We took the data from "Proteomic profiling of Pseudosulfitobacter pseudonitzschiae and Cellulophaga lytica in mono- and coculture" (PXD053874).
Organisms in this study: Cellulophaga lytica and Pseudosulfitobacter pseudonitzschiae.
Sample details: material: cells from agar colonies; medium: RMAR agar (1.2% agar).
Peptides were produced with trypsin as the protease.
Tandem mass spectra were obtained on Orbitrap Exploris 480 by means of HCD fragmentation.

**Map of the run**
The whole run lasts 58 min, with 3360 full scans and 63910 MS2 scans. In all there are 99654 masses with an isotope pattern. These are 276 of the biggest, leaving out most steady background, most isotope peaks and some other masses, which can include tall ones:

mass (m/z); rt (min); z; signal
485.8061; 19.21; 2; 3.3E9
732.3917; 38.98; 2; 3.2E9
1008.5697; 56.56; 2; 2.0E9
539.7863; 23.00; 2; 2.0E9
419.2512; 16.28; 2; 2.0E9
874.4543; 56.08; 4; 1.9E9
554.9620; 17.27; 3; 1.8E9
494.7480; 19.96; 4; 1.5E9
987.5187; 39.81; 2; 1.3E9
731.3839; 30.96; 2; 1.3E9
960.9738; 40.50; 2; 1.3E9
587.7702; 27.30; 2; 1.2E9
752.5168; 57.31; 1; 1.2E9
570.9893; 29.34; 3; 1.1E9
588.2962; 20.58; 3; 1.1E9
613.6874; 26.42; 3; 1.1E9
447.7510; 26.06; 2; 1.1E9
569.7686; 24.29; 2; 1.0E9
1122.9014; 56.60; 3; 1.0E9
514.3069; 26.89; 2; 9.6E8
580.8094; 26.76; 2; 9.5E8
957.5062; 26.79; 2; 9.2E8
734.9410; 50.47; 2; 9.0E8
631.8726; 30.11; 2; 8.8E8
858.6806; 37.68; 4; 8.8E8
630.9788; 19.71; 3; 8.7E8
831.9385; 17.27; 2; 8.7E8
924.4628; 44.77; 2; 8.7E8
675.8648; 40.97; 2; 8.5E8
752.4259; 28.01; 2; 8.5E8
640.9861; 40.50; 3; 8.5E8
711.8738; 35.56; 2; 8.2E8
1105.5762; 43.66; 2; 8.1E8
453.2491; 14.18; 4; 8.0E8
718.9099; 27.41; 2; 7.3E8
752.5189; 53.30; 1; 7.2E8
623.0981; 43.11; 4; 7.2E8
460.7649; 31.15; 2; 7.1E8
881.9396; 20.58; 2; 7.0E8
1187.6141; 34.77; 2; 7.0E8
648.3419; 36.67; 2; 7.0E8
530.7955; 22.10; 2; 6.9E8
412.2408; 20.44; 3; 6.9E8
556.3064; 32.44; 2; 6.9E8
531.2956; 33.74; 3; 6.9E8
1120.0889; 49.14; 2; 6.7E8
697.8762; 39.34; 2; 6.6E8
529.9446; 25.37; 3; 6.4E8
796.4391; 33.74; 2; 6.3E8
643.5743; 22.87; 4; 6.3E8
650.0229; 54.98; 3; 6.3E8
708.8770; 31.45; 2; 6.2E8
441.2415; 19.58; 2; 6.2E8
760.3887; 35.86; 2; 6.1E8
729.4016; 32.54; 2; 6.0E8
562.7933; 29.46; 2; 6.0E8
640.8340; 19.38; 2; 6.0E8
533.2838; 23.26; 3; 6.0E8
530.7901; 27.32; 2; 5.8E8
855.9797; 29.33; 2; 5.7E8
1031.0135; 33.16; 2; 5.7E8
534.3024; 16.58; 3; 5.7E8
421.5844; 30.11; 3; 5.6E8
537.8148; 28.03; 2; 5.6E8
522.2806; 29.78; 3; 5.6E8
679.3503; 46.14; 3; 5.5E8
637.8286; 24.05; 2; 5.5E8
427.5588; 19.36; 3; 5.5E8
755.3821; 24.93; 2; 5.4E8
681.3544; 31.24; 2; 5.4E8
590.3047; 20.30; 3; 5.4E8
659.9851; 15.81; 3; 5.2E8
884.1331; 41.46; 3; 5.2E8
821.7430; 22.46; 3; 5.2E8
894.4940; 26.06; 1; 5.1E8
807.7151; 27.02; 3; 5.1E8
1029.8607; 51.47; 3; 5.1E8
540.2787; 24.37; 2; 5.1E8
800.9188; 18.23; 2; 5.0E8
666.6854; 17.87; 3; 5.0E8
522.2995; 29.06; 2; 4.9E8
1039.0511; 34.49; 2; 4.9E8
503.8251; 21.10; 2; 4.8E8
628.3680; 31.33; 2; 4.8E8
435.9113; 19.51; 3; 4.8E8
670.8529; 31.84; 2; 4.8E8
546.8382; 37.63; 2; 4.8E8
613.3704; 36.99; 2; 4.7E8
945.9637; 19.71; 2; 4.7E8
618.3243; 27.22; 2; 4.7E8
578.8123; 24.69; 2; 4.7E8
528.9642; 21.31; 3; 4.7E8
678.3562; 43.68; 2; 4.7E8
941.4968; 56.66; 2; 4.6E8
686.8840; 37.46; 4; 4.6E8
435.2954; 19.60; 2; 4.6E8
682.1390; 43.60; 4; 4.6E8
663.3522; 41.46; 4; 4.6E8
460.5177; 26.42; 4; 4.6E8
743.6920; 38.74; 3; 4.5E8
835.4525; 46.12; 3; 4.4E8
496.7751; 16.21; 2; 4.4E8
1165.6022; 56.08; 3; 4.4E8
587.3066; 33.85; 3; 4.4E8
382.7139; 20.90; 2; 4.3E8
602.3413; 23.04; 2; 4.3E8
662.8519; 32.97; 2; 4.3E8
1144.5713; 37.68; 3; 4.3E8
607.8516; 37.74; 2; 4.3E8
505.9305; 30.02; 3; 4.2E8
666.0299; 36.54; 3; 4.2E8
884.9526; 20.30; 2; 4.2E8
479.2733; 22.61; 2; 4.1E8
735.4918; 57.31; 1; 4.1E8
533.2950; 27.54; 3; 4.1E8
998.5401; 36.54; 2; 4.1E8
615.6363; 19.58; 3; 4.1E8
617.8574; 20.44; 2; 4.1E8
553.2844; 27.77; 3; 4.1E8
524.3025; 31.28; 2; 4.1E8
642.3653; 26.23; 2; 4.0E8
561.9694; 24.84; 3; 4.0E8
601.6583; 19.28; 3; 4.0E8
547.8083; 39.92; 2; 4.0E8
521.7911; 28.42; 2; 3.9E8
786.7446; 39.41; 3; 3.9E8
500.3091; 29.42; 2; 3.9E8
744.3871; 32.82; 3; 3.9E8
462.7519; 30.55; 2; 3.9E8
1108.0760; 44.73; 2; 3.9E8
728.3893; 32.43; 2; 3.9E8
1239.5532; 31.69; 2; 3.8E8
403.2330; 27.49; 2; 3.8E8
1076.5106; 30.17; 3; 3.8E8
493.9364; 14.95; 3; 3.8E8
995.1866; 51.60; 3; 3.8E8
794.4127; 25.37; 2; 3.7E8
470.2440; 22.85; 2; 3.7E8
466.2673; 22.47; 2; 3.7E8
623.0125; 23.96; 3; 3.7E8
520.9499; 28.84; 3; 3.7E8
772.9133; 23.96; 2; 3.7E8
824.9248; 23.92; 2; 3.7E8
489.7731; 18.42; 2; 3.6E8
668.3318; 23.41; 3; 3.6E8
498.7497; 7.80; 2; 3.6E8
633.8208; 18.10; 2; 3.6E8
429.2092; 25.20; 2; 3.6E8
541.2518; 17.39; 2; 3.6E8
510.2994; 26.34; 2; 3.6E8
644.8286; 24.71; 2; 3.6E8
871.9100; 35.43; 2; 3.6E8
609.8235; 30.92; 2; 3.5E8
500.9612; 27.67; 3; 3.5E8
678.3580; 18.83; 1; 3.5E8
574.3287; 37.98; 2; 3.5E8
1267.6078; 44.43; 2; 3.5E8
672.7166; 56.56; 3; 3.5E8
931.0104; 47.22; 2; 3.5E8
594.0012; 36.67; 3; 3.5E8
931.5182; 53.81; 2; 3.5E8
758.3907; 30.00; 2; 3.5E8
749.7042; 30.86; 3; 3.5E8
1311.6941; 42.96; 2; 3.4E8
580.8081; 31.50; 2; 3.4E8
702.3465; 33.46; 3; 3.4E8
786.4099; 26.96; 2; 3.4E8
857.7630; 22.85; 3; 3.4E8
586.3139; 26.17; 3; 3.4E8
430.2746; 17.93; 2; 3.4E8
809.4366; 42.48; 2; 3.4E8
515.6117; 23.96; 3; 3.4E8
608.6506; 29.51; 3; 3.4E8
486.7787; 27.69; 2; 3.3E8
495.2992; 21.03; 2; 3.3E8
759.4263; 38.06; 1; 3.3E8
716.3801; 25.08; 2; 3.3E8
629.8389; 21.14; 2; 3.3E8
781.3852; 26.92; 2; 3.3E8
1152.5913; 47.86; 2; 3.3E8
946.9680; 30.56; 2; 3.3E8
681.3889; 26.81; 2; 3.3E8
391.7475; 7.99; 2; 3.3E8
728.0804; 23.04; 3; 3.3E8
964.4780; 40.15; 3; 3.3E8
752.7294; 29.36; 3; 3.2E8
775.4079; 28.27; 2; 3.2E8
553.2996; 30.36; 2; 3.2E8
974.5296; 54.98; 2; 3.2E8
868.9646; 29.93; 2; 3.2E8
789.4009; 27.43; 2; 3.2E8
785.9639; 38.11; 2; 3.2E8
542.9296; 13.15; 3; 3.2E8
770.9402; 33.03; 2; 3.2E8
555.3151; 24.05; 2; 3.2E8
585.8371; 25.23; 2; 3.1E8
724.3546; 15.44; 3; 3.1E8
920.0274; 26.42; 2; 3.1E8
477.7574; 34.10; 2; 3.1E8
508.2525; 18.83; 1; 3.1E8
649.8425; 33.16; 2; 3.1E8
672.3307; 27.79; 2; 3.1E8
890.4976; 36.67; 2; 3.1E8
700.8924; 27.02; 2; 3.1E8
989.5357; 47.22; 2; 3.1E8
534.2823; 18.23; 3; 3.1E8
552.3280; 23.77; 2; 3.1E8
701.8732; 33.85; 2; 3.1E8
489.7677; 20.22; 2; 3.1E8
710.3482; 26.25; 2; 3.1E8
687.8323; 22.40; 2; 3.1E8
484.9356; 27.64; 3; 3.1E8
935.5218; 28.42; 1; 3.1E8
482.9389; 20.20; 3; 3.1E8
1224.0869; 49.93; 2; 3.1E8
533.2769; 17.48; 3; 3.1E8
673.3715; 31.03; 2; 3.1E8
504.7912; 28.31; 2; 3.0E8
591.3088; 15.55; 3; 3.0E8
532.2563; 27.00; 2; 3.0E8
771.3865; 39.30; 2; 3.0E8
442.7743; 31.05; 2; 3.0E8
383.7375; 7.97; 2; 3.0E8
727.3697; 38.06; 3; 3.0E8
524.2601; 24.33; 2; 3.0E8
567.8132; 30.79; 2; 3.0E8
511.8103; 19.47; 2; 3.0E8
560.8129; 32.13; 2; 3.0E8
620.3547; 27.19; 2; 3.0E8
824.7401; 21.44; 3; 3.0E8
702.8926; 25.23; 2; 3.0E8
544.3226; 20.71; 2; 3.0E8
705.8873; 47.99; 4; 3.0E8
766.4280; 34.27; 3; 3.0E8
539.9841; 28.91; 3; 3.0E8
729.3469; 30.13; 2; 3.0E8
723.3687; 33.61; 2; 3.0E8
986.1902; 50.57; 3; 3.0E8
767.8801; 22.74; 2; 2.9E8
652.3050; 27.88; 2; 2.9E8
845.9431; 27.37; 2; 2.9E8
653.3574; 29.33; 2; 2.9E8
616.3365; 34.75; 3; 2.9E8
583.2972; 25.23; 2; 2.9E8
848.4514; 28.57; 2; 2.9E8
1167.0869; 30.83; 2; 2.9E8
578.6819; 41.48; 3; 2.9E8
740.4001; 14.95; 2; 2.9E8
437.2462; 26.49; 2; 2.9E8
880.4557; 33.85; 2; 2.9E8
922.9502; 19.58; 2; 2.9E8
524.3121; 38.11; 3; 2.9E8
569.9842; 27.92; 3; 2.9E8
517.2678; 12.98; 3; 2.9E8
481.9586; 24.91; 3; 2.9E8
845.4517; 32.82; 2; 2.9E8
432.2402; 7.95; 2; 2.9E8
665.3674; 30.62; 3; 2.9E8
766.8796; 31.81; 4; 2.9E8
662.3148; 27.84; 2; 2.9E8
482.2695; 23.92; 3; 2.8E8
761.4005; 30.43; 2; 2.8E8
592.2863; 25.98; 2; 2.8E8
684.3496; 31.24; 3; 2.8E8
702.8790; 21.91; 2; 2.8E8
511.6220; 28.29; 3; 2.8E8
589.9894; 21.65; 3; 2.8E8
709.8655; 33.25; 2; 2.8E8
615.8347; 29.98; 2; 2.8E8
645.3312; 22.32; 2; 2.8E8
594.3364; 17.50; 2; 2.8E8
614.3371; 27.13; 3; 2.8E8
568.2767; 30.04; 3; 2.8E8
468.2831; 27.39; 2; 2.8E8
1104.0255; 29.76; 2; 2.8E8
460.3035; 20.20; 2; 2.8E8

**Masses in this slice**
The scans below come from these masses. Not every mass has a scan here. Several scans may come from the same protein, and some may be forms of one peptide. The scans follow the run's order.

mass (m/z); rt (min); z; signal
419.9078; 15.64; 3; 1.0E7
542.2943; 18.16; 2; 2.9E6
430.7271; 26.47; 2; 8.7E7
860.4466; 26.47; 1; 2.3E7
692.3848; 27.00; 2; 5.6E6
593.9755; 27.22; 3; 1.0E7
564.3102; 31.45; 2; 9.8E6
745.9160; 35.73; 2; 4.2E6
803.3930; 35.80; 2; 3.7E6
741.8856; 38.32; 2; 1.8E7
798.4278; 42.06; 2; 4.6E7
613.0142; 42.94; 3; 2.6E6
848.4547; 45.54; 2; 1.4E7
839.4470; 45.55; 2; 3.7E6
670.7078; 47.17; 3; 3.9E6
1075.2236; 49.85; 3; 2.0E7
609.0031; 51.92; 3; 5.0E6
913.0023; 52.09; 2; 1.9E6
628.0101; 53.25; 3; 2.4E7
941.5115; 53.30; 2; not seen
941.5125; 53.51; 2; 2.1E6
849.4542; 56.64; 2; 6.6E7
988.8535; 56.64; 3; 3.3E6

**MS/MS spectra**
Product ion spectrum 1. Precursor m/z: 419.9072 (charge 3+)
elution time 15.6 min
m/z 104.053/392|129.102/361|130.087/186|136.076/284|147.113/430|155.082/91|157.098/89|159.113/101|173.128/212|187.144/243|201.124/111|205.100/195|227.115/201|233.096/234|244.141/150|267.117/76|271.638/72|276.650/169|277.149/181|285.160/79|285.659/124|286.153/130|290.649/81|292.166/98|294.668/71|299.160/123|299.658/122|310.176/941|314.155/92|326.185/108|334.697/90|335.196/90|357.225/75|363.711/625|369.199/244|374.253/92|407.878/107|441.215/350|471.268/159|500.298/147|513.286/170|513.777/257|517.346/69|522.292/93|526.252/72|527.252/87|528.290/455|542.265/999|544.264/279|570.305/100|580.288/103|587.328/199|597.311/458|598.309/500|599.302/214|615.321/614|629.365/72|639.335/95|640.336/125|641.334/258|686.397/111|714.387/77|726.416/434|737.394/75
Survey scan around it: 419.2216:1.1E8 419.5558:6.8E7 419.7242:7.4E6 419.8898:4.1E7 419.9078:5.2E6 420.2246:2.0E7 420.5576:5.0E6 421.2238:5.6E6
Assigned peaks:
  517.346 y4
  522.292 y8^2
  513.286 y8-18^2
  513.777 y8-17^2
  187.144 a2
Best candidate: TLQNHFTLKR
Confidence: unlikely, 25%
Runners-up: something unlisted (likely, 75%)
Protein: GTP cyclohydrolase I (Celly_2304, F0RGD3), if the peptide is right

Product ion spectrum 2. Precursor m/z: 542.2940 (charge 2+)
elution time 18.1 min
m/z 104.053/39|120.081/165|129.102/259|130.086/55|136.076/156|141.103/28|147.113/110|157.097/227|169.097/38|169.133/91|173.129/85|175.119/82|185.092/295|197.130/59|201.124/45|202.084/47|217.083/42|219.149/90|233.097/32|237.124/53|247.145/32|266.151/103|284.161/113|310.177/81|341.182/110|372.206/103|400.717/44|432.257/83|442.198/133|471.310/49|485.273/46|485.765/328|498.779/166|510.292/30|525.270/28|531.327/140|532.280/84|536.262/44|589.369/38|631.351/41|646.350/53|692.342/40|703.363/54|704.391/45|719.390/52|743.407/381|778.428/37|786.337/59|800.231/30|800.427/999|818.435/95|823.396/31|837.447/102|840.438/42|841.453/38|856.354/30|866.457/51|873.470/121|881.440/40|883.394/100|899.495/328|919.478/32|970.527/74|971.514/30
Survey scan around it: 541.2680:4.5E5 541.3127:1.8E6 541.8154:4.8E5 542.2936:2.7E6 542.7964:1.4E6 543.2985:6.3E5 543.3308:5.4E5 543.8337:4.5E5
Assigned peaks:
  175.119 y1 +R
  432.257 y4 +ASV
  531.327 y5 +V
  646.350 y6 +D
  743.407 y7 +P
  372.206 y7^2
  800.427 y8 +G
  400.717 y8^2
  899.495 y9 +V
  498.779 y10^2 +P
  185.092 b2 +SP
  284.161 b3 +V
  341.182 b4 +G
  266.151 b3-18
  157.097 a2
  169.133 int PV-28
  197.130 int PV
Best candidate: SPVGPDVASVR
Confidence: confident, 99%
Protein: GTP cyclohydrolase I (Celly_2304, F0RGD3)

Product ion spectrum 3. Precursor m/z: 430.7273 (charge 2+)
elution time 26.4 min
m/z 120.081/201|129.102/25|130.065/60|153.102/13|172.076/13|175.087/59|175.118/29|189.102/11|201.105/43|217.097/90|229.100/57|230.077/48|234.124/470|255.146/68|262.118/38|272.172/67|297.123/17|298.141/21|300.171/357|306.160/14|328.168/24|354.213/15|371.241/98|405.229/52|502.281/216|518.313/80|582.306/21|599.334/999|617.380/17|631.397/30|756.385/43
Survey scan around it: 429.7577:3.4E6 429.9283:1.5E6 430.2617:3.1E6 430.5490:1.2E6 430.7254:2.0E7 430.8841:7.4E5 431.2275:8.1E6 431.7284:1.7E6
Assigned peaks:
  175.118 y1 +R
  272.172 y2 +P
  371.241 y3 +V
  502.281 y4 +M
  599.334 y5 +P
  300.171 y5^2
  262.118 b2 +NF
  255.146 y2-17
  354.213 y3-17
  582.306 y5-17
  234.124 a2
  201.105 int PM-28
  229.100 int PM
  328.168 int PMV
  120.081 imm(F)
Best candidate: NFPMVPR
Confidence: confident, 99%
Protein: Iron-containing alcohol dehydrogenase (Celly_2580, F0RIQ3)

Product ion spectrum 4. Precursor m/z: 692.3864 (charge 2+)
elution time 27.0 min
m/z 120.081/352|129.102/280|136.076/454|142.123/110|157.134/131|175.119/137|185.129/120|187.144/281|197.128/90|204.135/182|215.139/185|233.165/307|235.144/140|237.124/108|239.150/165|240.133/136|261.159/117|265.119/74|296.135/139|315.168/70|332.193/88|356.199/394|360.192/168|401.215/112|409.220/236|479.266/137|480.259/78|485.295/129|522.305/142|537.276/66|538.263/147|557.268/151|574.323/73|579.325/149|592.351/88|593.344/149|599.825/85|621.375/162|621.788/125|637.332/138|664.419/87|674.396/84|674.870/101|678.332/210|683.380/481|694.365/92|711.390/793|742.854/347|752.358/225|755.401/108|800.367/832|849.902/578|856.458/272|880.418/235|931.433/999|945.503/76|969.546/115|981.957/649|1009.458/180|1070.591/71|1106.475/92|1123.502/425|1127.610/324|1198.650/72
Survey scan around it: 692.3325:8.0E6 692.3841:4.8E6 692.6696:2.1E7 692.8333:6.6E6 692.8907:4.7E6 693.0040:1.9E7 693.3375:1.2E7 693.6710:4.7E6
Assigned peaks:
  204.135 y2 +GK
  332.193 y3 +Q
  479.266 y4 +F
  592.351 y5 +L
  856.458 y7 +TY
  969.546 y8 +I
  1070.591 y9 +T
  1127.610 y10 +G
  129.102 y1-18
  315.168 y3-17
  239.150 b2-18
  240.133 b2-17
  683.380 precursor-18^2
  120.081 imm(F)
  136.076 imm(Y)
Best candidate: QKGTITYLFQGK
Confidence: confident, 99%
Protein: TonB family protein (Celly_0899, F0RDI3)

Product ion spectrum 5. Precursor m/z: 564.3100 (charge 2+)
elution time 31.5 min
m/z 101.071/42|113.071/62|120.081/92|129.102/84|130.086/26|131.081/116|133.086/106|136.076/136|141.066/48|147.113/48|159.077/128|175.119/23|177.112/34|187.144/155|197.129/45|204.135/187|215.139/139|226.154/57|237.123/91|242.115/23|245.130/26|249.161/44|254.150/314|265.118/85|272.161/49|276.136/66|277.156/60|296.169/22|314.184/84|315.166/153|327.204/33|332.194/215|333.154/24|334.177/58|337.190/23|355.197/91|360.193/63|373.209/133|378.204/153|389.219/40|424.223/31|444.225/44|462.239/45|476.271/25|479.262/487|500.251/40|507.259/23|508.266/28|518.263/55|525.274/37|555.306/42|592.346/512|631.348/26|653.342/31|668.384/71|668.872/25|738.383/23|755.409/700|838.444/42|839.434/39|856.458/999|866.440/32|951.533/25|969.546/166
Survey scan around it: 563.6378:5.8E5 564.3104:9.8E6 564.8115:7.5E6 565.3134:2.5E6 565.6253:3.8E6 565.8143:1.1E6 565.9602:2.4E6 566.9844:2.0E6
Relative to scan 4, this peptide measures about 256.15 Da lighter. The peaks in common include scan 4's y2, y3, y4, y5, y7 and y8.
Assigned peaks:
  147.113 y1 +K
  204.135 y2 +G
  332.194 y3 +Q
  479.262 y4 +F
  592.346 y5 +L
  755.409 y6 +Y
  856.458 y7 +T
  969.546 y8 +I
  159.077 b2 +GT
  272.161 b3 +I
  373.209 b4 +T
  129.102 y1-18
  130.086 y1-17
  314.184 y3-18
  315.166 y3-17
  462.239 y4-17
  738.383 y6-17
  838.444 y7-18
  839.434 y7-17
  951.533 y8-18
  476.271 y8-18^2
  141.066 b2-18
  254.150 b3-18
  355.197 b4-18
  518.263 b5-18
  631.348 b6-18
  131.081 a2
  555.306 precursor-18^2
  187.144 int TI-28
  197.129 int TI-18
  215.139 int TI
  237.123 int TY-28
  249.161 int YL-28
  265.118 int TY
  276.136 int FQ
  277.156 int YL
  333.154 int FQG
  360.193 int ITY-18
  378.204 int ITY
  389.219 int LFQ
  424.223 int YLF
  525.274 int TYLF
  101.071 imm(Q)
  120.081 imm(F)
  136.076 imm(Y)
Best candidate: GTITYLFQGK
Confidence: confident, 99%
Protein: TonB family protein (Celly_0899, F0RDI3)

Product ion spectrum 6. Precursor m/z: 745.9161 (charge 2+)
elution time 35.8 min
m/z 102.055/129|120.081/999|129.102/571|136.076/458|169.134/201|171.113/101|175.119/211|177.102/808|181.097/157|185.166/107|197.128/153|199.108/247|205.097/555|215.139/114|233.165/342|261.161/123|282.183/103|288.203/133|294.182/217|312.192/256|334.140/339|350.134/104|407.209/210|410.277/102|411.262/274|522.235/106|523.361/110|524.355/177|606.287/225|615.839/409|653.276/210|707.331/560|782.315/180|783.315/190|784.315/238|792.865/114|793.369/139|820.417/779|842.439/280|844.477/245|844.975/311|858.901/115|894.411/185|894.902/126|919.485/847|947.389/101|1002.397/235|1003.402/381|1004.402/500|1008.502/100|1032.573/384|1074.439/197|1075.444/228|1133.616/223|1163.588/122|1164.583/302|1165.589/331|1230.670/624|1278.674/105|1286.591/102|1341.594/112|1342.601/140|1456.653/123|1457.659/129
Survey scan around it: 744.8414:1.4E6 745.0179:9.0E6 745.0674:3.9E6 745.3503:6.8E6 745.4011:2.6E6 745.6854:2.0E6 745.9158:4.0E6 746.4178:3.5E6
Assigned peaks:
  175.119 y1 +R
  606.287 y5
  707.331 y6 +T
  820.417 y7 +L
  919.485 y8 +V
  1032.573 y9 +I
  1133.616 y10 +T
  1230.670 y11 +P
  615.839 y11^2
  261.161 b2 +FL
  233.165 a2
  294.182 int LPT-18
  312.192 int LPT
  411.262 int PTIV
  102.055 imm(E)
  120.081 imm(F)
Best candidate: FLPTIVLTTSENR
Confidence: confident, 99%
Protein: Response regulator receiver protein (Celly_1241, F0RGP0)
Probable co-eluting peptide: GFEIAMKNGPLAGYEMDTMR (3+, m/z 744.35): b2 205.097, b3 334.140, y3 407.209, y4 522.235, y5 653.276, y6 782.315, y8 1002.397

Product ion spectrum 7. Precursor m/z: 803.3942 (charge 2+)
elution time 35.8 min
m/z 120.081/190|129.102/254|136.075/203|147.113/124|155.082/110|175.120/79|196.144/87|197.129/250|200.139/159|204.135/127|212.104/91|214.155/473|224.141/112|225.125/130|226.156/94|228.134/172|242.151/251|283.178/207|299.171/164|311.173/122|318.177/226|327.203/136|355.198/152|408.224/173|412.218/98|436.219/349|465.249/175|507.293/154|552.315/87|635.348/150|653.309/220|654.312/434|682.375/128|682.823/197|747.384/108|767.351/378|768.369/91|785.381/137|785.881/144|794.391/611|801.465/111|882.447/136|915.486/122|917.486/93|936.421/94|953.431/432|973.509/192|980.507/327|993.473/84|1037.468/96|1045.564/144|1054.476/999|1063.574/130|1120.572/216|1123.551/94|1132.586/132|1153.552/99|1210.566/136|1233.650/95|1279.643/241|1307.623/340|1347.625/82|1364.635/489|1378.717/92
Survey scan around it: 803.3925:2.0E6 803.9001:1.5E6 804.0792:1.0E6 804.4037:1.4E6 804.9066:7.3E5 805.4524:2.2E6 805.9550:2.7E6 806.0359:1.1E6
Assigned peaks:
  147.113 y1 +K
  204.135 y2 +G
  318.177 y3 +N
  465.249 y4 +F
  653.309 y6 +GM
  767.351 y7 +N
  953.431 y8 +W
  1054.476 y9 +T
  1153.552 y10 +V
  1210.566 y11 +G
  1307.623 y12 +P
  654.312 y12^2
  1364.635 y13 +G
  682.823 y13^2
  242.151 b2 +QL
  299.171 b3 +G
  552.315 b6 +PGV
  129.102 y1-18
  1347.625 y13-17
  224.141 b2-18
  225.125 b2-17
  436.219 b5-17
  635.348 b7-18
  993.473 b10-17
  214.155 a2
  794.391 precursor-18^2
  155.082 int GP
  212.104 int GPG
  311.173 int GPGV
  355.198 int PGVT
  120.081 imm(F)
Best candidate: QLGPGVTWNGMFNGK
Confidence: confident, 99%
Protein: GTP cyclohydrolase I (Celly_2304, F0RGD3)
Probable co-eluting peptide: NIVFTNIGPTVMSGR (2+, m/z 803.43): y1 175.120, b2 228.134, b3 327.203, y7 747.384, y9 917.486, y11 1132.586, y12 1279.643, y13 1378.717

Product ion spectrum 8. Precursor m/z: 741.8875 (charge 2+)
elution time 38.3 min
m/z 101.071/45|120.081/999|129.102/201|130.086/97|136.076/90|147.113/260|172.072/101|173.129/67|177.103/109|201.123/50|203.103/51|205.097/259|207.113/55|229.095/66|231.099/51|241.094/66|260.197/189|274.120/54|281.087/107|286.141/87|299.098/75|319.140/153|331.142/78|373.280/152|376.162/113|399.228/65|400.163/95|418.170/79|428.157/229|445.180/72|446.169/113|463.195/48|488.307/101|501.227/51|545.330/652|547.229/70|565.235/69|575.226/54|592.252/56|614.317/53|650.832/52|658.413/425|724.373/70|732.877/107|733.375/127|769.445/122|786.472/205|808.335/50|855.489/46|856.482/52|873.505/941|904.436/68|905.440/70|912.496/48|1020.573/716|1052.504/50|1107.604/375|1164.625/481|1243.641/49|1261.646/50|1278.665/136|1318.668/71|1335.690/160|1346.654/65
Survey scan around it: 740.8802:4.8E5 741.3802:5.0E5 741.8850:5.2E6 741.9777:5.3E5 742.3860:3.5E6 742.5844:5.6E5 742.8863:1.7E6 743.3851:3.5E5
Assigned peaks:
  147.113 y1 +K
  260.197 y2 +L
  373.280 y3 +I
  488.307 y4 +D
  545.330 y5 +G
  658.413 y6 +I
  786.472 y7 +Q
  873.505 y8 +S
  1020.573 y9 +F
  1107.604 y10 +S
  1164.625 y11 +G
  1278.665 y12 +N
  1335.690 y13 +G
  205.097 b2 +FG
  319.140 b3 +N
  376.162 b4 +G
  463.195 b5 +S
  129.102 y1-18
  130.086 y1-17
  769.445 y7-17
  855.489 y8-18
  856.482 y8-17
  1261.646 y12-17
  445.180 b5-18
  446.169 b5-17
  592.252 b6-18
  177.103 a2
  732.877 precursor-18^2
  733.375 precursor-17^2
  172.072 int GN
  229.095 int GNG
  286.141 int IGD
  101.071 imm(Q)
  120.081 imm(F)
Best candidate: FGNGSFSQIGDILK
Confidence: confident, 99%
Protein: Iron-containing alcohol dehydrogenase (Celly_2580, F0RIQ3)

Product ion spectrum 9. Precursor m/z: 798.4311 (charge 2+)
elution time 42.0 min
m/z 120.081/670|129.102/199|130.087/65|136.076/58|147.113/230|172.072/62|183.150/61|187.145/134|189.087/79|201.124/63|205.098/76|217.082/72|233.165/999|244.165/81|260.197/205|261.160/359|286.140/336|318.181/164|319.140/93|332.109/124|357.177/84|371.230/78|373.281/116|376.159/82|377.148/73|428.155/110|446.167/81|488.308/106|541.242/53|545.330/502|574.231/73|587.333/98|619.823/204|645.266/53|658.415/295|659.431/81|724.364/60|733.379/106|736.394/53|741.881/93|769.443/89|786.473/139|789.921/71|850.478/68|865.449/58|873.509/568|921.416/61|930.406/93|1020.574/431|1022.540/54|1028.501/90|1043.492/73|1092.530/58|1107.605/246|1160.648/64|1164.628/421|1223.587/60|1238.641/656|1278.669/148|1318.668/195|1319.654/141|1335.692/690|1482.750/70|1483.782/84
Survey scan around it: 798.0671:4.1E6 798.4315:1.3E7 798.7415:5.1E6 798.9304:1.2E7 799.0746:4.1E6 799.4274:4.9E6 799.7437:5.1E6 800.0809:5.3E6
Against scan 8, the neutral mass is about 113.09 Da heavier. Shared peaks include scan 8's y6, y7, y8, y9, y10, y11, y12 and y13. Moved by the same mass: scan 8's b2 to 318.181 (b3 here).
Assigned peaks:
  147.113 y1 +K
  260.197 y2 +L
  373.281 y3 +I
  488.308 y4 +D
  545.330 y5 +G
  658.415 y6 +I
  786.473 y7 +Q
  873.509 y8 +S
  1020.574 y9 +F
  1107.605 y10 +S
  1164.628 y11 +G
  1278.669 y12 +N
  1335.692 y13 +G
  1482.750 y14 +F
  741.881 y14^2
  261.160 b2 +IF
  318.181 b3 +G
  129.102 y1-18
  130.087 y1-17
  769.443 y7-17
  921.416 b9-17
  233.165 a2
  172.072 int GN
  205.098 int FG
  286.140 int IGD
  319.140 int FGN
  376.159 int FGNG
  120.081 imm(F)
Best candidate: IFGNGSFSQIGDILK
Confidence: confident, 99%
Protein: Iron-containing alcohol dehydrogenase (Celly_2580, F0RIQ3)

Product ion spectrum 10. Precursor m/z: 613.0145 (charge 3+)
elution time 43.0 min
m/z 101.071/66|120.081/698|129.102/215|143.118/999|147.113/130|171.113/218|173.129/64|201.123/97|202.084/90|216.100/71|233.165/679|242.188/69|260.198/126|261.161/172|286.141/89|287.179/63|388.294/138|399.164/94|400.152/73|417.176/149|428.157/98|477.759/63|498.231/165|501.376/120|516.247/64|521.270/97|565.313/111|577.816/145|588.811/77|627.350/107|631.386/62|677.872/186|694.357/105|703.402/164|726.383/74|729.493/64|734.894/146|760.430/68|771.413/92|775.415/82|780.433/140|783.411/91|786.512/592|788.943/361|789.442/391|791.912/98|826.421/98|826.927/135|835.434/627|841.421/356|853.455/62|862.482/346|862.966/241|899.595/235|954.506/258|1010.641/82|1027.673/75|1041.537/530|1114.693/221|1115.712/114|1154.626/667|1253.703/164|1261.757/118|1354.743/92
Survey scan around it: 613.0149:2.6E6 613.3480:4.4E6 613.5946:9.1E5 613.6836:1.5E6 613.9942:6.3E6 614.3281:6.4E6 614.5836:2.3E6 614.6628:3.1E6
Compared with scan 9, this peptide measures about 241.17 Da heavier. Recurring here: that scan's b2, y1 and y2. Moved by the same mass: scan 9's y4 to 729.493 (y6 here), y5 to 786.512 (y7 here), y6 to 899.595 (y8 here), y8 to 1114.693 (y10 here), y9 to 1261.757 (y11 here).
Assigned peaks:
  147.113 y1 +K
  260.198 y2 +L
  388.294 y3 +K
  501.376 y4 +L
  729.493 y6 +DI
  786.512 y7 +G
  899.595 y8 +I
  1114.693 y10 +SQ
  1261.757 y11 +F
  631.386 y11^2
  703.402 y13^2 +GS
  760.430 y14^2 +N
  788.943 y15^2 +G
  862.482 y16^2 +F
  261.161 b2 +IF
  129.102 y1-18
  242.188 y2-18
  1010.641 y9-17
  780.433 y15-17^2
  233.165 a2
  286.141 int IGD
  101.071 imm(Q)
  120.081 imm(F)
  789.442 y15^2 isotope
Best candidate: IFGNGSFSQIGDILKLK
Confidence: confident, 99%
Protein: Iron-containing alcohol dehydrogenase (Celly_2580, F0RIQ3)

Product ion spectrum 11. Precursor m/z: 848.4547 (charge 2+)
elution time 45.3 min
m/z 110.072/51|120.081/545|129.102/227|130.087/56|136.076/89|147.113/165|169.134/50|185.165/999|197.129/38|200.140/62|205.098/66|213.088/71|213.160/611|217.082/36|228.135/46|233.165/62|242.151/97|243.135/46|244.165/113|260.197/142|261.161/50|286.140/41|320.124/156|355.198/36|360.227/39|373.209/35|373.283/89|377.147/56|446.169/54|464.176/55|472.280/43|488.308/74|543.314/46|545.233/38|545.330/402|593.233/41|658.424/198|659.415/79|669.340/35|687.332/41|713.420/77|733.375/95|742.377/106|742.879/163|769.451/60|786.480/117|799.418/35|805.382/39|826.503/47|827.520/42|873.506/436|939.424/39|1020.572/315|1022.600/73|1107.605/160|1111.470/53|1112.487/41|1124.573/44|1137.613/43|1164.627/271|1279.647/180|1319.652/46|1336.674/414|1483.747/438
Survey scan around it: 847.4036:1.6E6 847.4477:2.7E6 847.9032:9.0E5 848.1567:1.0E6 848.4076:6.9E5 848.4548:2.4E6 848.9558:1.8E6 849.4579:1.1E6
Compared with scan 9, the neutral mass is about 100.05 Da heavier. Shared peaks include scan 9's y3, y4, y5, y7, y8, y9, y10 and y11.
Assigned peaks:
  147.113 y1 +K
  260.197 y2 +L
  373.283 y3 +I
  488.308 y4 +D
  545.330 y5 +G
  786.480 y7 +QI
  873.506 y8 +S
  1020.572 y9 +F
  1107.605 y10 +S
  1164.627 y11 +G
  1279.647 y12 +N[Deamidated]
  1336.674 y13 +G
  1483.747 y14 +F
  742.377 y14^2
  213.160 b2 +VI
  360.227 b3 +F
  129.102 y1-18
  130.087 y1-17
  769.451 y7-17
  1319.652 y13-17
  733.375 y14-18^2
  805.382 b8-18
  185.165 a2
  205.098 int FG
  233.165 int IF-28
  242.151 int QI
  261.161 int IF
  286.140 int IGD
  320.124 int FGN[Deamidated]
  377.147 int FGN[Deamidated]G
  120.081 imm(F)
  742.879 y14^2 isotope
Best candidate: VIFGN[Deamidated]GSFSQIGDILK
Confidence: confident, 99%
Protein: Iron-containing alcohol dehydrogenase (Celly_2580, F0RIQ3)

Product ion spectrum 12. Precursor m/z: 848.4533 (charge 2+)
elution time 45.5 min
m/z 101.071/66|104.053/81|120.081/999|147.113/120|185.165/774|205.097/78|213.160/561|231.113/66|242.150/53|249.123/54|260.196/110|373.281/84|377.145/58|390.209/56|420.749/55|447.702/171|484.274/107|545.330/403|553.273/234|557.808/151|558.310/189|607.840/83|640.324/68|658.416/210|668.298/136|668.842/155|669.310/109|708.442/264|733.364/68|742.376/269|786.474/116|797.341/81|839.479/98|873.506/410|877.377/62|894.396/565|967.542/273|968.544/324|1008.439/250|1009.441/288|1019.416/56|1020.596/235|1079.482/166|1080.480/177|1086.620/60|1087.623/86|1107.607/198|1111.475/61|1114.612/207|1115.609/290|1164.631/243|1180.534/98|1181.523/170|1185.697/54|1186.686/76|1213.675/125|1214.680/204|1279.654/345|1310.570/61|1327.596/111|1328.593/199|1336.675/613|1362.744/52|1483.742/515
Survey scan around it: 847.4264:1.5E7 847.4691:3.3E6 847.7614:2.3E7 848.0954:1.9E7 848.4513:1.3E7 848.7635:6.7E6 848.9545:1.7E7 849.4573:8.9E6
The same precursor as scan 11 and at about the same time. Shared peaks include that scan's y7, y8, y10, y11, y12, y13, y14 and y14^2.
Assigned peaks:
  147.113 y1 +K
  260.196 y2 +L
  373.281 y3 +I
  545.330 y5 +GD
  658.416 y6 +I
  786.474 y7 +Q
  873.506 y8 +S
  1107.607 y10 +SF
  1164.631 y11 +G
  1279.654 y12 +N[Deamidated]
  1336.675 y13 +G
  668.842 y13^2
  1483.742 y14 +F
  742.376 y14^2
  213.160 b2 +VI
  733.364 y14-18^2
  185.165 a2
  205.097 int FG
  242.150 int QI
  377.145 int FGN[Deamidated]G
  101.071 imm(Q)
  120.081 imm(F)
Best candidate: VIFGN[Deamidated]GSFSQIGDILK
Confidence: confident, 99%
Protein: Iron-containing alcohol dehydrogenase (Celly_2580, F0RIQ3)

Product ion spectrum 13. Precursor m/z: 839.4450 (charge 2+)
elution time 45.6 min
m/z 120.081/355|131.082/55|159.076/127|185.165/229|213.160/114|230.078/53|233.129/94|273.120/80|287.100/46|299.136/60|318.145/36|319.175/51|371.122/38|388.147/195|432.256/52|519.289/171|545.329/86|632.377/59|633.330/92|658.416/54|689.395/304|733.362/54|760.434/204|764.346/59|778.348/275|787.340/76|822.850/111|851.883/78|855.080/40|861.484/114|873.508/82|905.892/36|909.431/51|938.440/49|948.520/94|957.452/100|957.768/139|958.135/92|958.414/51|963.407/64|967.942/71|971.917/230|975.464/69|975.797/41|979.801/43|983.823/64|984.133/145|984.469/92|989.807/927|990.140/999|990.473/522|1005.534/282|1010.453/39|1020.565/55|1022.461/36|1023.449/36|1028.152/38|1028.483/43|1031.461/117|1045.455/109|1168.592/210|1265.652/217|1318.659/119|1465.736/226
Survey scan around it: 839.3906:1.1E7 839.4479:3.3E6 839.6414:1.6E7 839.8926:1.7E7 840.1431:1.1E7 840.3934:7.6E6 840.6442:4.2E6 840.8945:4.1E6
Assigned peaks:
  545.329 y5
  658.416 y6 +I
  873.508 y8 +SQ
  1020.565 y9 +F
  1318.659 y13
  1465.736 y14 +F
  733.362 y14^2
  213.160 b2 +VI
  185.165 a2
  120.081 imm(F)
Best candidate: VIFGN[Ammonia-loss]GSFSQIGDILK
Confidence: unlikely, 35%
Runners-up: something unlisted (likely, 65%)
Protein: Iron-containing alcohol dehydrogenase (Celly_2580, F0RIQ3), if the peptide is right

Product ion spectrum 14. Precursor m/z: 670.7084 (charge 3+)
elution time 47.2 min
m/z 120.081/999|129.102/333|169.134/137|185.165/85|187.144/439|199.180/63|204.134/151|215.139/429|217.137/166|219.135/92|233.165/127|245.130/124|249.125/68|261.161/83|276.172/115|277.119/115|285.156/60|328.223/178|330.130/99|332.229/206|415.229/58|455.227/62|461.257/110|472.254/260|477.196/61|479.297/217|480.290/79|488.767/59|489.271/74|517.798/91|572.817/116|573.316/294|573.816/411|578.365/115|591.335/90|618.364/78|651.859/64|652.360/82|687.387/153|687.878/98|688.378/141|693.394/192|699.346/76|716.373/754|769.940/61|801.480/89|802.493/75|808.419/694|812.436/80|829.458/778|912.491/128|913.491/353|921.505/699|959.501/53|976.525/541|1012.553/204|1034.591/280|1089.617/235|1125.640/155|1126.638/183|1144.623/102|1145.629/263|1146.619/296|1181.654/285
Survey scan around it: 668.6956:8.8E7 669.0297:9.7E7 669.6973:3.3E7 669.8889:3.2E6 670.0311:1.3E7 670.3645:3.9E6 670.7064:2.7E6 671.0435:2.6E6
Assigned peaks:
  204.134 y2 +GK
  332.229 y3 +K
  479.297 y4 +F
  578.365 y5 +V
  693.394 y6 +D
  808.419 y7 +D
  921.505 y8 +I
  461.257 y8^2
  1034.591 y9 +L
  517.798 y9^2
  1181.654 y10 +F
  591.335 y10^2
  769.940 y13^2 +PFI
  472.254 b5
  285.156 b6^2 +P
  716.373 b7 +F
  829.458 b8 +I
  415.229 b8^2
  976.525 b9 +F
  488.767 b9^2
  1089.617 b10 +L
  129.102 y1-18
  455.227 b5-17
  699.346 b7-17
  812.436 b8-17
  959.501 b9-17
  688.378 a7
  233.165 int FI-28
  245.130 int PF
  261.161 int FI
  276.172 int FK
  330.130 int DDV
  477.196 int DDVF
  489.271 int FLID
  618.364 int PFIFL
  120.081 imm(F)
Best candidate: KSANAPFIFLIDDVFKGK
Confidence: confident, 99%
Protein: Iron-containing alcohol dehydrogenase (Celly_2580, F0RIQ3)

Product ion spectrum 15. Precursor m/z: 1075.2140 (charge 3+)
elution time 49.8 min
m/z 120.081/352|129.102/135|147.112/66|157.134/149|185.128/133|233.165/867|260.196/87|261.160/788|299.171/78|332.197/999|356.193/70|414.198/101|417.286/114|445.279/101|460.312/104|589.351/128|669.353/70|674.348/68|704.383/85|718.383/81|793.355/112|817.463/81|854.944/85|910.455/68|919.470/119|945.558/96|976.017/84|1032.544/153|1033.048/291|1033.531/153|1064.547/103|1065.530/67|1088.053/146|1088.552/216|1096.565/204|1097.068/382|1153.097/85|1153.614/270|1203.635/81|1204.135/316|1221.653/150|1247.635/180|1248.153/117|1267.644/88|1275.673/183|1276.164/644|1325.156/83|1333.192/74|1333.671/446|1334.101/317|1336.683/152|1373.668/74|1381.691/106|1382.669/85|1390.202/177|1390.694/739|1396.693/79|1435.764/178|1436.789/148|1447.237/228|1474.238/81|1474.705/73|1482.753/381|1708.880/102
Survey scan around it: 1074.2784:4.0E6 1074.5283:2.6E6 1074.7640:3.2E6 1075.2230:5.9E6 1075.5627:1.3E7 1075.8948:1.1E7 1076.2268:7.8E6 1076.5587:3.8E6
Assigned peaks: -
Best candidate: unidentified

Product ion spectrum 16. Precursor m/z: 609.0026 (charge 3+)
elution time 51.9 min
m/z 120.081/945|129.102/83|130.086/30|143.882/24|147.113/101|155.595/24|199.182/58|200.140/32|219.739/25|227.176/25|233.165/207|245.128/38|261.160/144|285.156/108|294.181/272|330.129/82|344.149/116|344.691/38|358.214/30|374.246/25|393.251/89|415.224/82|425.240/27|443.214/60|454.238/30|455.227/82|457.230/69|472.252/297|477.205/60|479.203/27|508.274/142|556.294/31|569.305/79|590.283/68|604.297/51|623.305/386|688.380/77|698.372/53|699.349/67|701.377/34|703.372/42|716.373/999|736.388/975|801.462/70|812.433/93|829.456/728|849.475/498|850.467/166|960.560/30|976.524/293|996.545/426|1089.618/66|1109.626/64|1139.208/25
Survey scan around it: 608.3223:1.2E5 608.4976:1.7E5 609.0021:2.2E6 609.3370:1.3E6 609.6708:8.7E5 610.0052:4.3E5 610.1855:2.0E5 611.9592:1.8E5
Compared with scan 14, the neutral mass is about 185.12 Da lighter. The peaks in common include that scan's b5, b6^2, b7, b8, b9 and b10. Shifted by that mass: that scan's y3 to 147.113 (y1 here), y4 to 294.181 (y2 here), y5 to 393.251 (y3 here), y6 to 508.274 (y4 here), y7 to 623.305 (y5 here).
Assigned peaks:
  147.113 y1 +K
  294.181 y2 +F
  393.251 y3 +V
  508.274 y4 +D
  623.305 y5 +D
  736.388 y6 +I
  849.475 y7 +L
  425.240 y7^2
  996.545 y8 +F
  1109.626 y9 +I
  472.252 b5
  569.305 b6 +P
  285.156 b6^2
  716.373 b7 +F
  829.456 b8 +I
  976.524 b9 +F
  1089.618 b10 +L
  129.102 y1-18
  130.086 y1-17
  454.238 b5-18
  455.227 b5-17
  699.349 b7-17
  812.433 b8-17
  688.380 a7
  801.462 a8
  199.182 int LI-28
  227.176 int LI
  233.165 int FI-28
  245.128 int PF
  261.160 int FI
  330.129 int DDV
  358.214 int PFI
  374.246 int IFL
  443.214 int IDDV
  457.230 int LIDD
  120.081 imm(F)
Best candidate: KSANAPFIFLIDDVFK
Confidence: confident, 99%
Protein: Iron-containing alcohol dehydrogenase (Celly_2580, F0RIQ3)

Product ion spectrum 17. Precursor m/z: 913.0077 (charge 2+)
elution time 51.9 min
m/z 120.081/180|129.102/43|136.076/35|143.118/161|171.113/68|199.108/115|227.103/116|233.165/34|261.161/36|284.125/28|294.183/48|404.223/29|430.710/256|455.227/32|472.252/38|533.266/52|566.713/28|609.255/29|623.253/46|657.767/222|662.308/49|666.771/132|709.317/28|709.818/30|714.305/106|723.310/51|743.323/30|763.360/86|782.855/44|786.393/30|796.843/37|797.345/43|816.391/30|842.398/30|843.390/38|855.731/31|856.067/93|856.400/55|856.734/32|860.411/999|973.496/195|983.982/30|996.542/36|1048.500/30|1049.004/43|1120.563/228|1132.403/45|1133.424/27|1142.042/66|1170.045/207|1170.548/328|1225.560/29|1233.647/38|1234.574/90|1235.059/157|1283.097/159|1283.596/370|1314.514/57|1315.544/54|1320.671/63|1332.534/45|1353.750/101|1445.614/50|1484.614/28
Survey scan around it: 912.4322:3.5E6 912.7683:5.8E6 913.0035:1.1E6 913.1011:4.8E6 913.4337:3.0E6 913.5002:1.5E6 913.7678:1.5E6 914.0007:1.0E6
The same neutral mass as scan 16, at another charge and at about the same time. Shared peaks include scan 16's b5, y2 and y8.
Assigned peaks:
  294.183 y2 +FK
  996.542 y8
  1353.750 y11 +PFI
  472.252 b5
  129.102 y1-18
  199.108 b2-17
  455.227 b5-17
  120.081 imm(F)
Best candidate: KSANAPFIFLIDDVFK
Confidence: possible, 60%
Runners-up: something unlisted (possible, 40%)
Protein: Iron-containing alcohol dehydrogenase (Celly_2580, F0RIQ3), if the peptide is right

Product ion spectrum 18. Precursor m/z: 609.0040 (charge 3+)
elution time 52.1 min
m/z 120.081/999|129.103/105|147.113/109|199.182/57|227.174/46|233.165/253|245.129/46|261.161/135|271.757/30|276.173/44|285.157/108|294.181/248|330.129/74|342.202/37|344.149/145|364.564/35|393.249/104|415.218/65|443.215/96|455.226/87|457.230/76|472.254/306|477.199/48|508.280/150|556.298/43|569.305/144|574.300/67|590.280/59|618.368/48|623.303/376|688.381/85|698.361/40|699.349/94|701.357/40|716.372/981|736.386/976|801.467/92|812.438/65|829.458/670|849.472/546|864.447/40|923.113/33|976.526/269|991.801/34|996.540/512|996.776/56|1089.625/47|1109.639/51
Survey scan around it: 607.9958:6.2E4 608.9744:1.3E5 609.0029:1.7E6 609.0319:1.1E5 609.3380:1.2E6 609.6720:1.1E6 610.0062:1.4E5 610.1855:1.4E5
Same precursor as scan 16 and at about the same time. The peaks in common include scan 16's y2, y3, y4, y5, y6, y7, y8 and y9.
Assigned peaks:
  147.113 y1 +K
  294.181 y2 +F
  393.249 y3 +V
  508.280 y4 +D
  623.303 y5 +D
  736.386 y6 +I
  849.472 y7 +L
  996.540 y8 +F
  1109.639 y9 +I
  472.254 b5
  569.305 b6 +P
  285.157 b6^2
  716.372 b7 +F
  829.458 b8 +I
  976.526 b9 +F
  1089.625 b10 +L
  129.103 y1-18
  276.173 y2-18
  455.226 b5-17
  698.361 b7-18
  699.349 b7-17
  812.438 b8-17
  688.381 a7
  801.467 a8
  199.182 int LI-28
  227.174 int LI
  233.165 int FI-28
  245.129 int PF
  261.161 int FI
  330.129 int DDV
  342.202 int LID
  443.215 int IDDV
  457.230 int LIDD
  477.199 int DDVF
  618.368 int PFIFL
  120.081 imm(F)
Best candidate: KSANAPFIFLIDDVFK
Confidence: confident, 99%
Protein: Iron-containing alcohol dehydrogenase (Celly_2580, F0RIQ3)

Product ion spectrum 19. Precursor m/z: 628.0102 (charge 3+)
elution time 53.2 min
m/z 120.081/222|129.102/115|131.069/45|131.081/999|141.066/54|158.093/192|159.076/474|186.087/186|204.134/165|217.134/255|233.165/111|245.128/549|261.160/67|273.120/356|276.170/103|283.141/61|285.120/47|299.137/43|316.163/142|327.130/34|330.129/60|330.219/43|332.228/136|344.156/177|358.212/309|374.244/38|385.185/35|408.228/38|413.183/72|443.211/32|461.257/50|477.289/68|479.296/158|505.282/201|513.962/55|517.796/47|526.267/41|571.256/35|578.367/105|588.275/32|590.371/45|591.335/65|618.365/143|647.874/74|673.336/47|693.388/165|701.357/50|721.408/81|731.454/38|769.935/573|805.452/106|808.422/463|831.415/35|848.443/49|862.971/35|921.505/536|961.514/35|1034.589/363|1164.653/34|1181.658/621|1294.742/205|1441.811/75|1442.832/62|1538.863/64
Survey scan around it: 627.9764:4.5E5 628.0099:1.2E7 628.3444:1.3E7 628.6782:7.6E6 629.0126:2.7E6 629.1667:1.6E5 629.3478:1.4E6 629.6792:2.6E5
Against scan 14, this peptide measures about 128.09 Da lighter. Recurring here: that scan's y7, y8, y8^2, y9, y9^2, y10, y10^2 and y13^2. Shifted by that mass: scan 14's b5 to 344.156 (b4 here), b7 to 588.275 (b6 here), b8 to 701.357 (b7 here), b10 to 961.514 (b9 here).
Assigned peaks:
  204.134 y2 +GK
  332.228 y3 +K
  479.296 y4 +F
  578.367 y5 +V
  693.388 y6 +D
  808.422 y7 +D
  921.505 y8 +I
  461.257 y8^2
  1034.589 y9 +L
  517.796 y9^2
  1181.658 y10 +F
  591.335 y10^2
  1294.742 y11 +I
  647.874 y11^2
  1441.811 y12 +F
  721.408 y12^2
  1538.863 y13 +P
  769.935 y13^2
  805.452 y14^2 +A
  159.076 b2 +SA
  273.120 b3 +N
  344.156 b4 +A
  588.275 b6 +PF
  701.357 b7 +I
  961.514 b9 +FL
  129.102 y1-18
  141.066 b2-18
  327.130 b4-17
  571.256 b6-17
  131.081 a2
  316.163 a4
  158.093 int AN-28
  186.087 int AN
  217.134 int PF-28
  233.165 int FI-28
  245.128 int PF
  261.160 int FI
  276.170 int FK
  283.141 int NAP
  330.129 int DDV
  358.212 int PFI
  374.244 int IFL
  408.228 int FIF
  443.211 int IDDV
  505.282 int PFIF
  618.365 int PFIFL
  120.081 imm(F)
Best candidate: SANAPFIFLIDDVFKGK
Confidence: confident, 99%
Protein: Iron-containing alcohol dehydrogenase (Celly_2580, F0RIQ3)

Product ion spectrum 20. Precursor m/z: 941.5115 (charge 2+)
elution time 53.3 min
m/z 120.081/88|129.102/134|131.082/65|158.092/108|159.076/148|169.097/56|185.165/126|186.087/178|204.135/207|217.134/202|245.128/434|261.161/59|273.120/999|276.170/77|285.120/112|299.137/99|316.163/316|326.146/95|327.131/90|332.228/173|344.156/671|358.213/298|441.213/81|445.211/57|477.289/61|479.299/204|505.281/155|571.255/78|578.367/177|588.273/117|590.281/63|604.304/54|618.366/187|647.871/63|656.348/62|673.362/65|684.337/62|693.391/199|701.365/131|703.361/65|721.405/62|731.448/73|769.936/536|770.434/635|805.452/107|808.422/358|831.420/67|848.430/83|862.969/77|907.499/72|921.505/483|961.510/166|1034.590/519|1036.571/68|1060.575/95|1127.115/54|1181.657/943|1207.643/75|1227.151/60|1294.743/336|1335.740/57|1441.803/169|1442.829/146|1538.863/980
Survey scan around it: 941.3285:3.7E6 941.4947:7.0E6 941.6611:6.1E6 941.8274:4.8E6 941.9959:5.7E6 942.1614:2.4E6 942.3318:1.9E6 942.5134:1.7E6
The same neutral mass as scan 19, at another charge and at about the same time. The peaks in common include scan 19's y10, y11, y11^2, y12, y12^2, y13, y13^2 and y14^2.
Assigned peaks:
  204.135 y2 +GK
  332.228 y3 +K
  479.299 y4 +F
  578.367 y5 +V
  693.391 y6 +D
  808.422 y7 +D
  921.505 y8 +I
  1034.590 y9 +L
  1181.657 y10 +F
  1294.743 y11 +I
  647.871 y11^2
  1441.803 y12 +F
  721.405 y12^2
  1538.863 y13 +P
  769.936 y13^2
  805.452 y14^2 +A
  159.076 b2 +SA
  273.120 b3 +N
  344.156 b4 +A
  441.213 b5 +P
  588.273 b6 +F
  701.365 b7 +I
  848.430 b8 +F
  961.510 b9 +L
  129.102 y1-18
  326.146 b4-18
  327.131 b4-17
  571.255 b6-17
  684.337 b7-17
  131.082 a2
  245.128 a3
  316.163 a4
  158.092 int AN-28
  169.097 int AP
  186.087 int AN
  261.161 int FI
  276.170 int FK
  358.213 int PFI
  505.281 int PFIF
  618.366 int PFIFL
  731.448 int PFIFLI
  120.081 imm(F)
  770.434 y13^2 isotope
Best candidate: SANAPFIFLIDDVFKGK
Confidence: confident, 99%
Protein: Iron-containing alcohol dehydrogenase (Celly_2580, F0RIQ3)

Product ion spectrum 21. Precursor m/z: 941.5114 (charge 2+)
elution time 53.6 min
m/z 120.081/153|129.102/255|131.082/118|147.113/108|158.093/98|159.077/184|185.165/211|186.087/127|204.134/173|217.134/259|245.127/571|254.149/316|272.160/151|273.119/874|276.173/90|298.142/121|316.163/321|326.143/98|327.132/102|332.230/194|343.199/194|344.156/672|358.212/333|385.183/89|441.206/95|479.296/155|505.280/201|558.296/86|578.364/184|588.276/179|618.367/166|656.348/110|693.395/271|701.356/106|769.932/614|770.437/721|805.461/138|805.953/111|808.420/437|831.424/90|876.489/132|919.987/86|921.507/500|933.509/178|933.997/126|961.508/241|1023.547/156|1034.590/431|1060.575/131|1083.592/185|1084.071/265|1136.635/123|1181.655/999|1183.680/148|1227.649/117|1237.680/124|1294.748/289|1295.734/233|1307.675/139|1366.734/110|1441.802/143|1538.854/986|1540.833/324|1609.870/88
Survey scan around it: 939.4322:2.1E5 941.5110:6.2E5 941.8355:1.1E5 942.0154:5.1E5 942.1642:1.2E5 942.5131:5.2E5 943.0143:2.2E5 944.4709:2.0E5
Same precursor as scan 20 and at about the same time. Recurring here: that scan's y8, y9, y10, y11, y12, y13, y13^2 and y14^2.
Assigned peaks:
  147.113 y1 +K
  204.134 y2 +G
  332.230 y3 +K
  479.296 y4 +F
  578.364 y5 +V
  693.395 y6 +D
  808.420 y7 +D
  921.507 y8 +I
  1034.590 y9 +L
  1181.655 y10 +F
  1294.748 y11 +I
  1441.802 y12 +F
  1538.854 y13 +P
  769.932 y13^2
  1609.870 y14 +A
  805.461 y14^2
  159.077 b2 +SA
  273.119 b3 +N
  344.156 b4 +A
  441.206 b5 +P
  588.276 b6 +F
  701.356 b7 +I
  961.508 b9 +FL
  129.102 y1-18
  326.143 b4-18
  327.132 b4-17
  831.424 b15-17^2
  131.082 a2
  245.127 a3
  316.163 a4
  158.093 int AN-28
  186.087 int AN
  276.173 int FK
  358.212 int PFI
  505.280 int PFIF
  618.367 int PFIFL
  120.081 imm(F)
  770.437 y13^2 isotope
Best candidate: SANAPFIFLIDDVFKGK
Confidence: confident, 99%
Protein: Iron-containing alcohol dehydrogenase (Celly_2580, F0RIQ3)

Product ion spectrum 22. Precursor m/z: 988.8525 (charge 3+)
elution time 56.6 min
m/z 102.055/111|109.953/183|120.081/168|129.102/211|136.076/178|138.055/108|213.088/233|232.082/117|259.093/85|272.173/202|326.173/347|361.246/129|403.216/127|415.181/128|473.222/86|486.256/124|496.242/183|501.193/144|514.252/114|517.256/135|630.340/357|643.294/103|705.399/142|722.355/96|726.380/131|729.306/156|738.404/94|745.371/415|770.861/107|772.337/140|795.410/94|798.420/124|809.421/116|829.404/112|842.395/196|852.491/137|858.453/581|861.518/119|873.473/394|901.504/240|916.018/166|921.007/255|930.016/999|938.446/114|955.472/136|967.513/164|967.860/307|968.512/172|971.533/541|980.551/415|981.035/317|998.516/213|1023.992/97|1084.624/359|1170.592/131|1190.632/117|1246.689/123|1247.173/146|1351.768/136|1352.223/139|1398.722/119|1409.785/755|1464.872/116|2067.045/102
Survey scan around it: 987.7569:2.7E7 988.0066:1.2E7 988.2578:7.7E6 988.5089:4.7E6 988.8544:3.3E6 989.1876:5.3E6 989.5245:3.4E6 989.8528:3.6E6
Assigned peaks:
  272.173 y2 +PR
  403.216 y3 +M
  517.256 y4 +N
  630.340 y5 +L
  745.371 y6 +D
  858.453 y7 +L
  971.533 y8 +L
  1084.624 y9 +I
  1409.785 y12 +PDI
  705.399 y12^2
  501.193 b5
  729.306 b7 +LD
  842.395 b8 +I
  955.472 b9 +L
  938.446 b9-17
  326.173 int LPD
  102.055 imm(E)
Best candidate: NGEEALDILQSGNTLPDIILLDLNMPR
Confidence: confident, 99%
Protein: Response regulator receiver protein (Celly_1241, F0RGP0)

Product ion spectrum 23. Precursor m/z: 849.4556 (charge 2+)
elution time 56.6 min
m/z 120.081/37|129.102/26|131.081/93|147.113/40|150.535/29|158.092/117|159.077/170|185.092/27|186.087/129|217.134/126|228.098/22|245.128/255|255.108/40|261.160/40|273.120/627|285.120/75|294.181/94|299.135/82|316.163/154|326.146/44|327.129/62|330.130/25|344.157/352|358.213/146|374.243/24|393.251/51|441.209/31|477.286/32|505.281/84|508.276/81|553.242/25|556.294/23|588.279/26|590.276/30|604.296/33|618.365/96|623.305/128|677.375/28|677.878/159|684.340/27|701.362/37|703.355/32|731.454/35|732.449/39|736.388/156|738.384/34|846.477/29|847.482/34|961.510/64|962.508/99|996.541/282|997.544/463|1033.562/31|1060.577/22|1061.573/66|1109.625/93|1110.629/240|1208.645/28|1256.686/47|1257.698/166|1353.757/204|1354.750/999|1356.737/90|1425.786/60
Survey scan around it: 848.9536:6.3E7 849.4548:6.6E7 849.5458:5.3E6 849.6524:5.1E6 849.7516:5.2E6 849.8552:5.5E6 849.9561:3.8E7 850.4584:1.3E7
Assigned peaks:
  147.113 y1 +K
  294.181 y2 +F
  393.251 y3 +V
  508.276 y4 +D
  623.305 y5 +D
  736.388 y6 +I
  996.541 y8 +FL
  1109.625 y9 +I
  1256.686 y10 +F
  1353.757 y11 +P
  677.375 y11^2
  159.077 b2 +SA
  273.120 b3 +N
  344.157 b4 +A
  441.209 b5 +P
  588.279 b6 +F
  701.362 b7 +I
  961.510 b9 +FL
  129.102 y1-18
  255.108 b3-18
  326.146 b4-18
  327.129 b4-17
  684.340 b7-17
  131.081 a2
  316.163 a4
  158.092 int AN-28
  186.087 int AN
  217.134 int PF-28
  245.128 int PF
  261.160 int FI
  330.130 int DDV
  358.213 int PFI
  374.243 int IFL
  505.281 int PFIF
  618.365 int PFIFL
  731.454 int PFIFLI
  120.081 imm(F)
  677.878 y11^2 isotope
  962.508 b9 isotope
  997.544 y8 isotope
  1110.629 y9 isotope
  1257.698 y10 isotope
  1354.750 y11 isotope
Best candidate: SANAPFIFLIDDVFK via the M+1 peak
Confidence: confident, 99%
Protein: Iron-containing alcohol dehydrogenase (Celly_2580, F0RIQ3)

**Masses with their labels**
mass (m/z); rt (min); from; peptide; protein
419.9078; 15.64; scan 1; TLQNHFTLKR (only a guess); GTP cyclohydrolase I (F0RGD3), if the peptide is right
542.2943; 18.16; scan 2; SPVGPDVASVR; GTP cyclohydrolase I (F0RGD3)
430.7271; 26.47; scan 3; NFPMVPR; Iron-containing alcohol dehydrogenase (F0RIQ3)
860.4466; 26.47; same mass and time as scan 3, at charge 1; NFPMVPR; Iron-containing alcohol dehydrogenase (F0RIQ3)
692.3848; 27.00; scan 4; QKGTITYLFQGK; TonB family protein (F0RDI3)
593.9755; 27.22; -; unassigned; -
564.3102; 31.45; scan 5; GTITYLFQGK; TonB family protein (F0RDI3)
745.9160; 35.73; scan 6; FLPTIVLTTSENR; Response regulator receiver protein (F0RGP0)
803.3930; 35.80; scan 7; QLGPGVTWNGMFNGK; GTP cyclohydrolase I (F0RGD3)
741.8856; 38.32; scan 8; FGNGSFSQIGDILK; Iron-containing alcohol dehydrogenase (F0RIQ3)
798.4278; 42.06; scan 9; IFGNGSFSQIGDILK; Iron-containing alcohol dehydrogenase (F0RIQ3)
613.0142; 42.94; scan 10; IFGNGSFSQIGDILKLK; Iron-containing alcohol dehydrogenase (F0RIQ3)
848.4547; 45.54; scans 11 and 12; VIFGN[Deamidated]GSFSQIGDILK; Iron-containing alcohol dehydrogenase (F0RIQ3)
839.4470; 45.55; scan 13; VIFGN[Ammonia-loss]GSFSQIGDILK (only a guess); Iron-containing alcohol dehydrogenase (F0RIQ3), if the peptide is right
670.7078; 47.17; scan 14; KSANAPFIFLIDDVFKGK; Iron-containing alcohol dehydrogenase (F0RIQ3)
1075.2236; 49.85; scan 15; unassigned; -
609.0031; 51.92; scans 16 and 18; KSANAPFIFLIDDVFK; Iron-containing alcohol dehydrogenase (F0RIQ3)
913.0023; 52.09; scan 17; KSANAPFIFLIDDVFK (uncertain); Iron-containing alcohol dehydrogenase (F0RIQ3), if the peptide is right
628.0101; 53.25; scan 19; SANAPFIFLIDDVFKGK; Iron-containing alcohol dehydrogenase (F0RIQ3)
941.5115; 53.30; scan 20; SANAPFIFLIDDVFKGK; Iron-containing alcohol dehydrogenase (F0RIQ3)
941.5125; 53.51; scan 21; SANAPFIFLIDDVFKGK; Iron-containing alcohol dehydrogenase (F0RIQ3)
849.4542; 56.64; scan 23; SANAPFIFLIDDVFK via the M+1 peak; Iron-containing alcohol dehydrogenase (F0RIQ3)
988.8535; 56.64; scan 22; NGEEALDILQSGNTLPDIILLDLNMPR; Response regulator receiver protein (F0RGP0)

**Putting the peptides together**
- Scans 2 and 7: 2 peptides of GTP cyclohydrolase I (Celly_2304, F0RGD3). These scans cover residues 229-239 and 412-426 of its 460 residues. Scan 1 may belong here too.
- Scans 3, 8, 9, 10, 11, 12, 14, 16, 18, 19, 20, 21 and 23: 9 peptides of Iron-containing alcohol dehydrogenase (Celly_2580, F0RIQ3). These scans cover residues 6-30 and 32-49 of its 359 residues. Scans 13 and 17 may belong here too.
- Scans 4 and 5: 2 peptides of TonB family protein (Celly_0899, F0RDI3). These scans cover residues 230-241 of its 241 residues.
- Scans 6 and 22: 2 peptides of Response regulator receiver protein (Celly_1241, F0RGP0). These scans cover residues 34-60 and 78-90 of its 133 residues.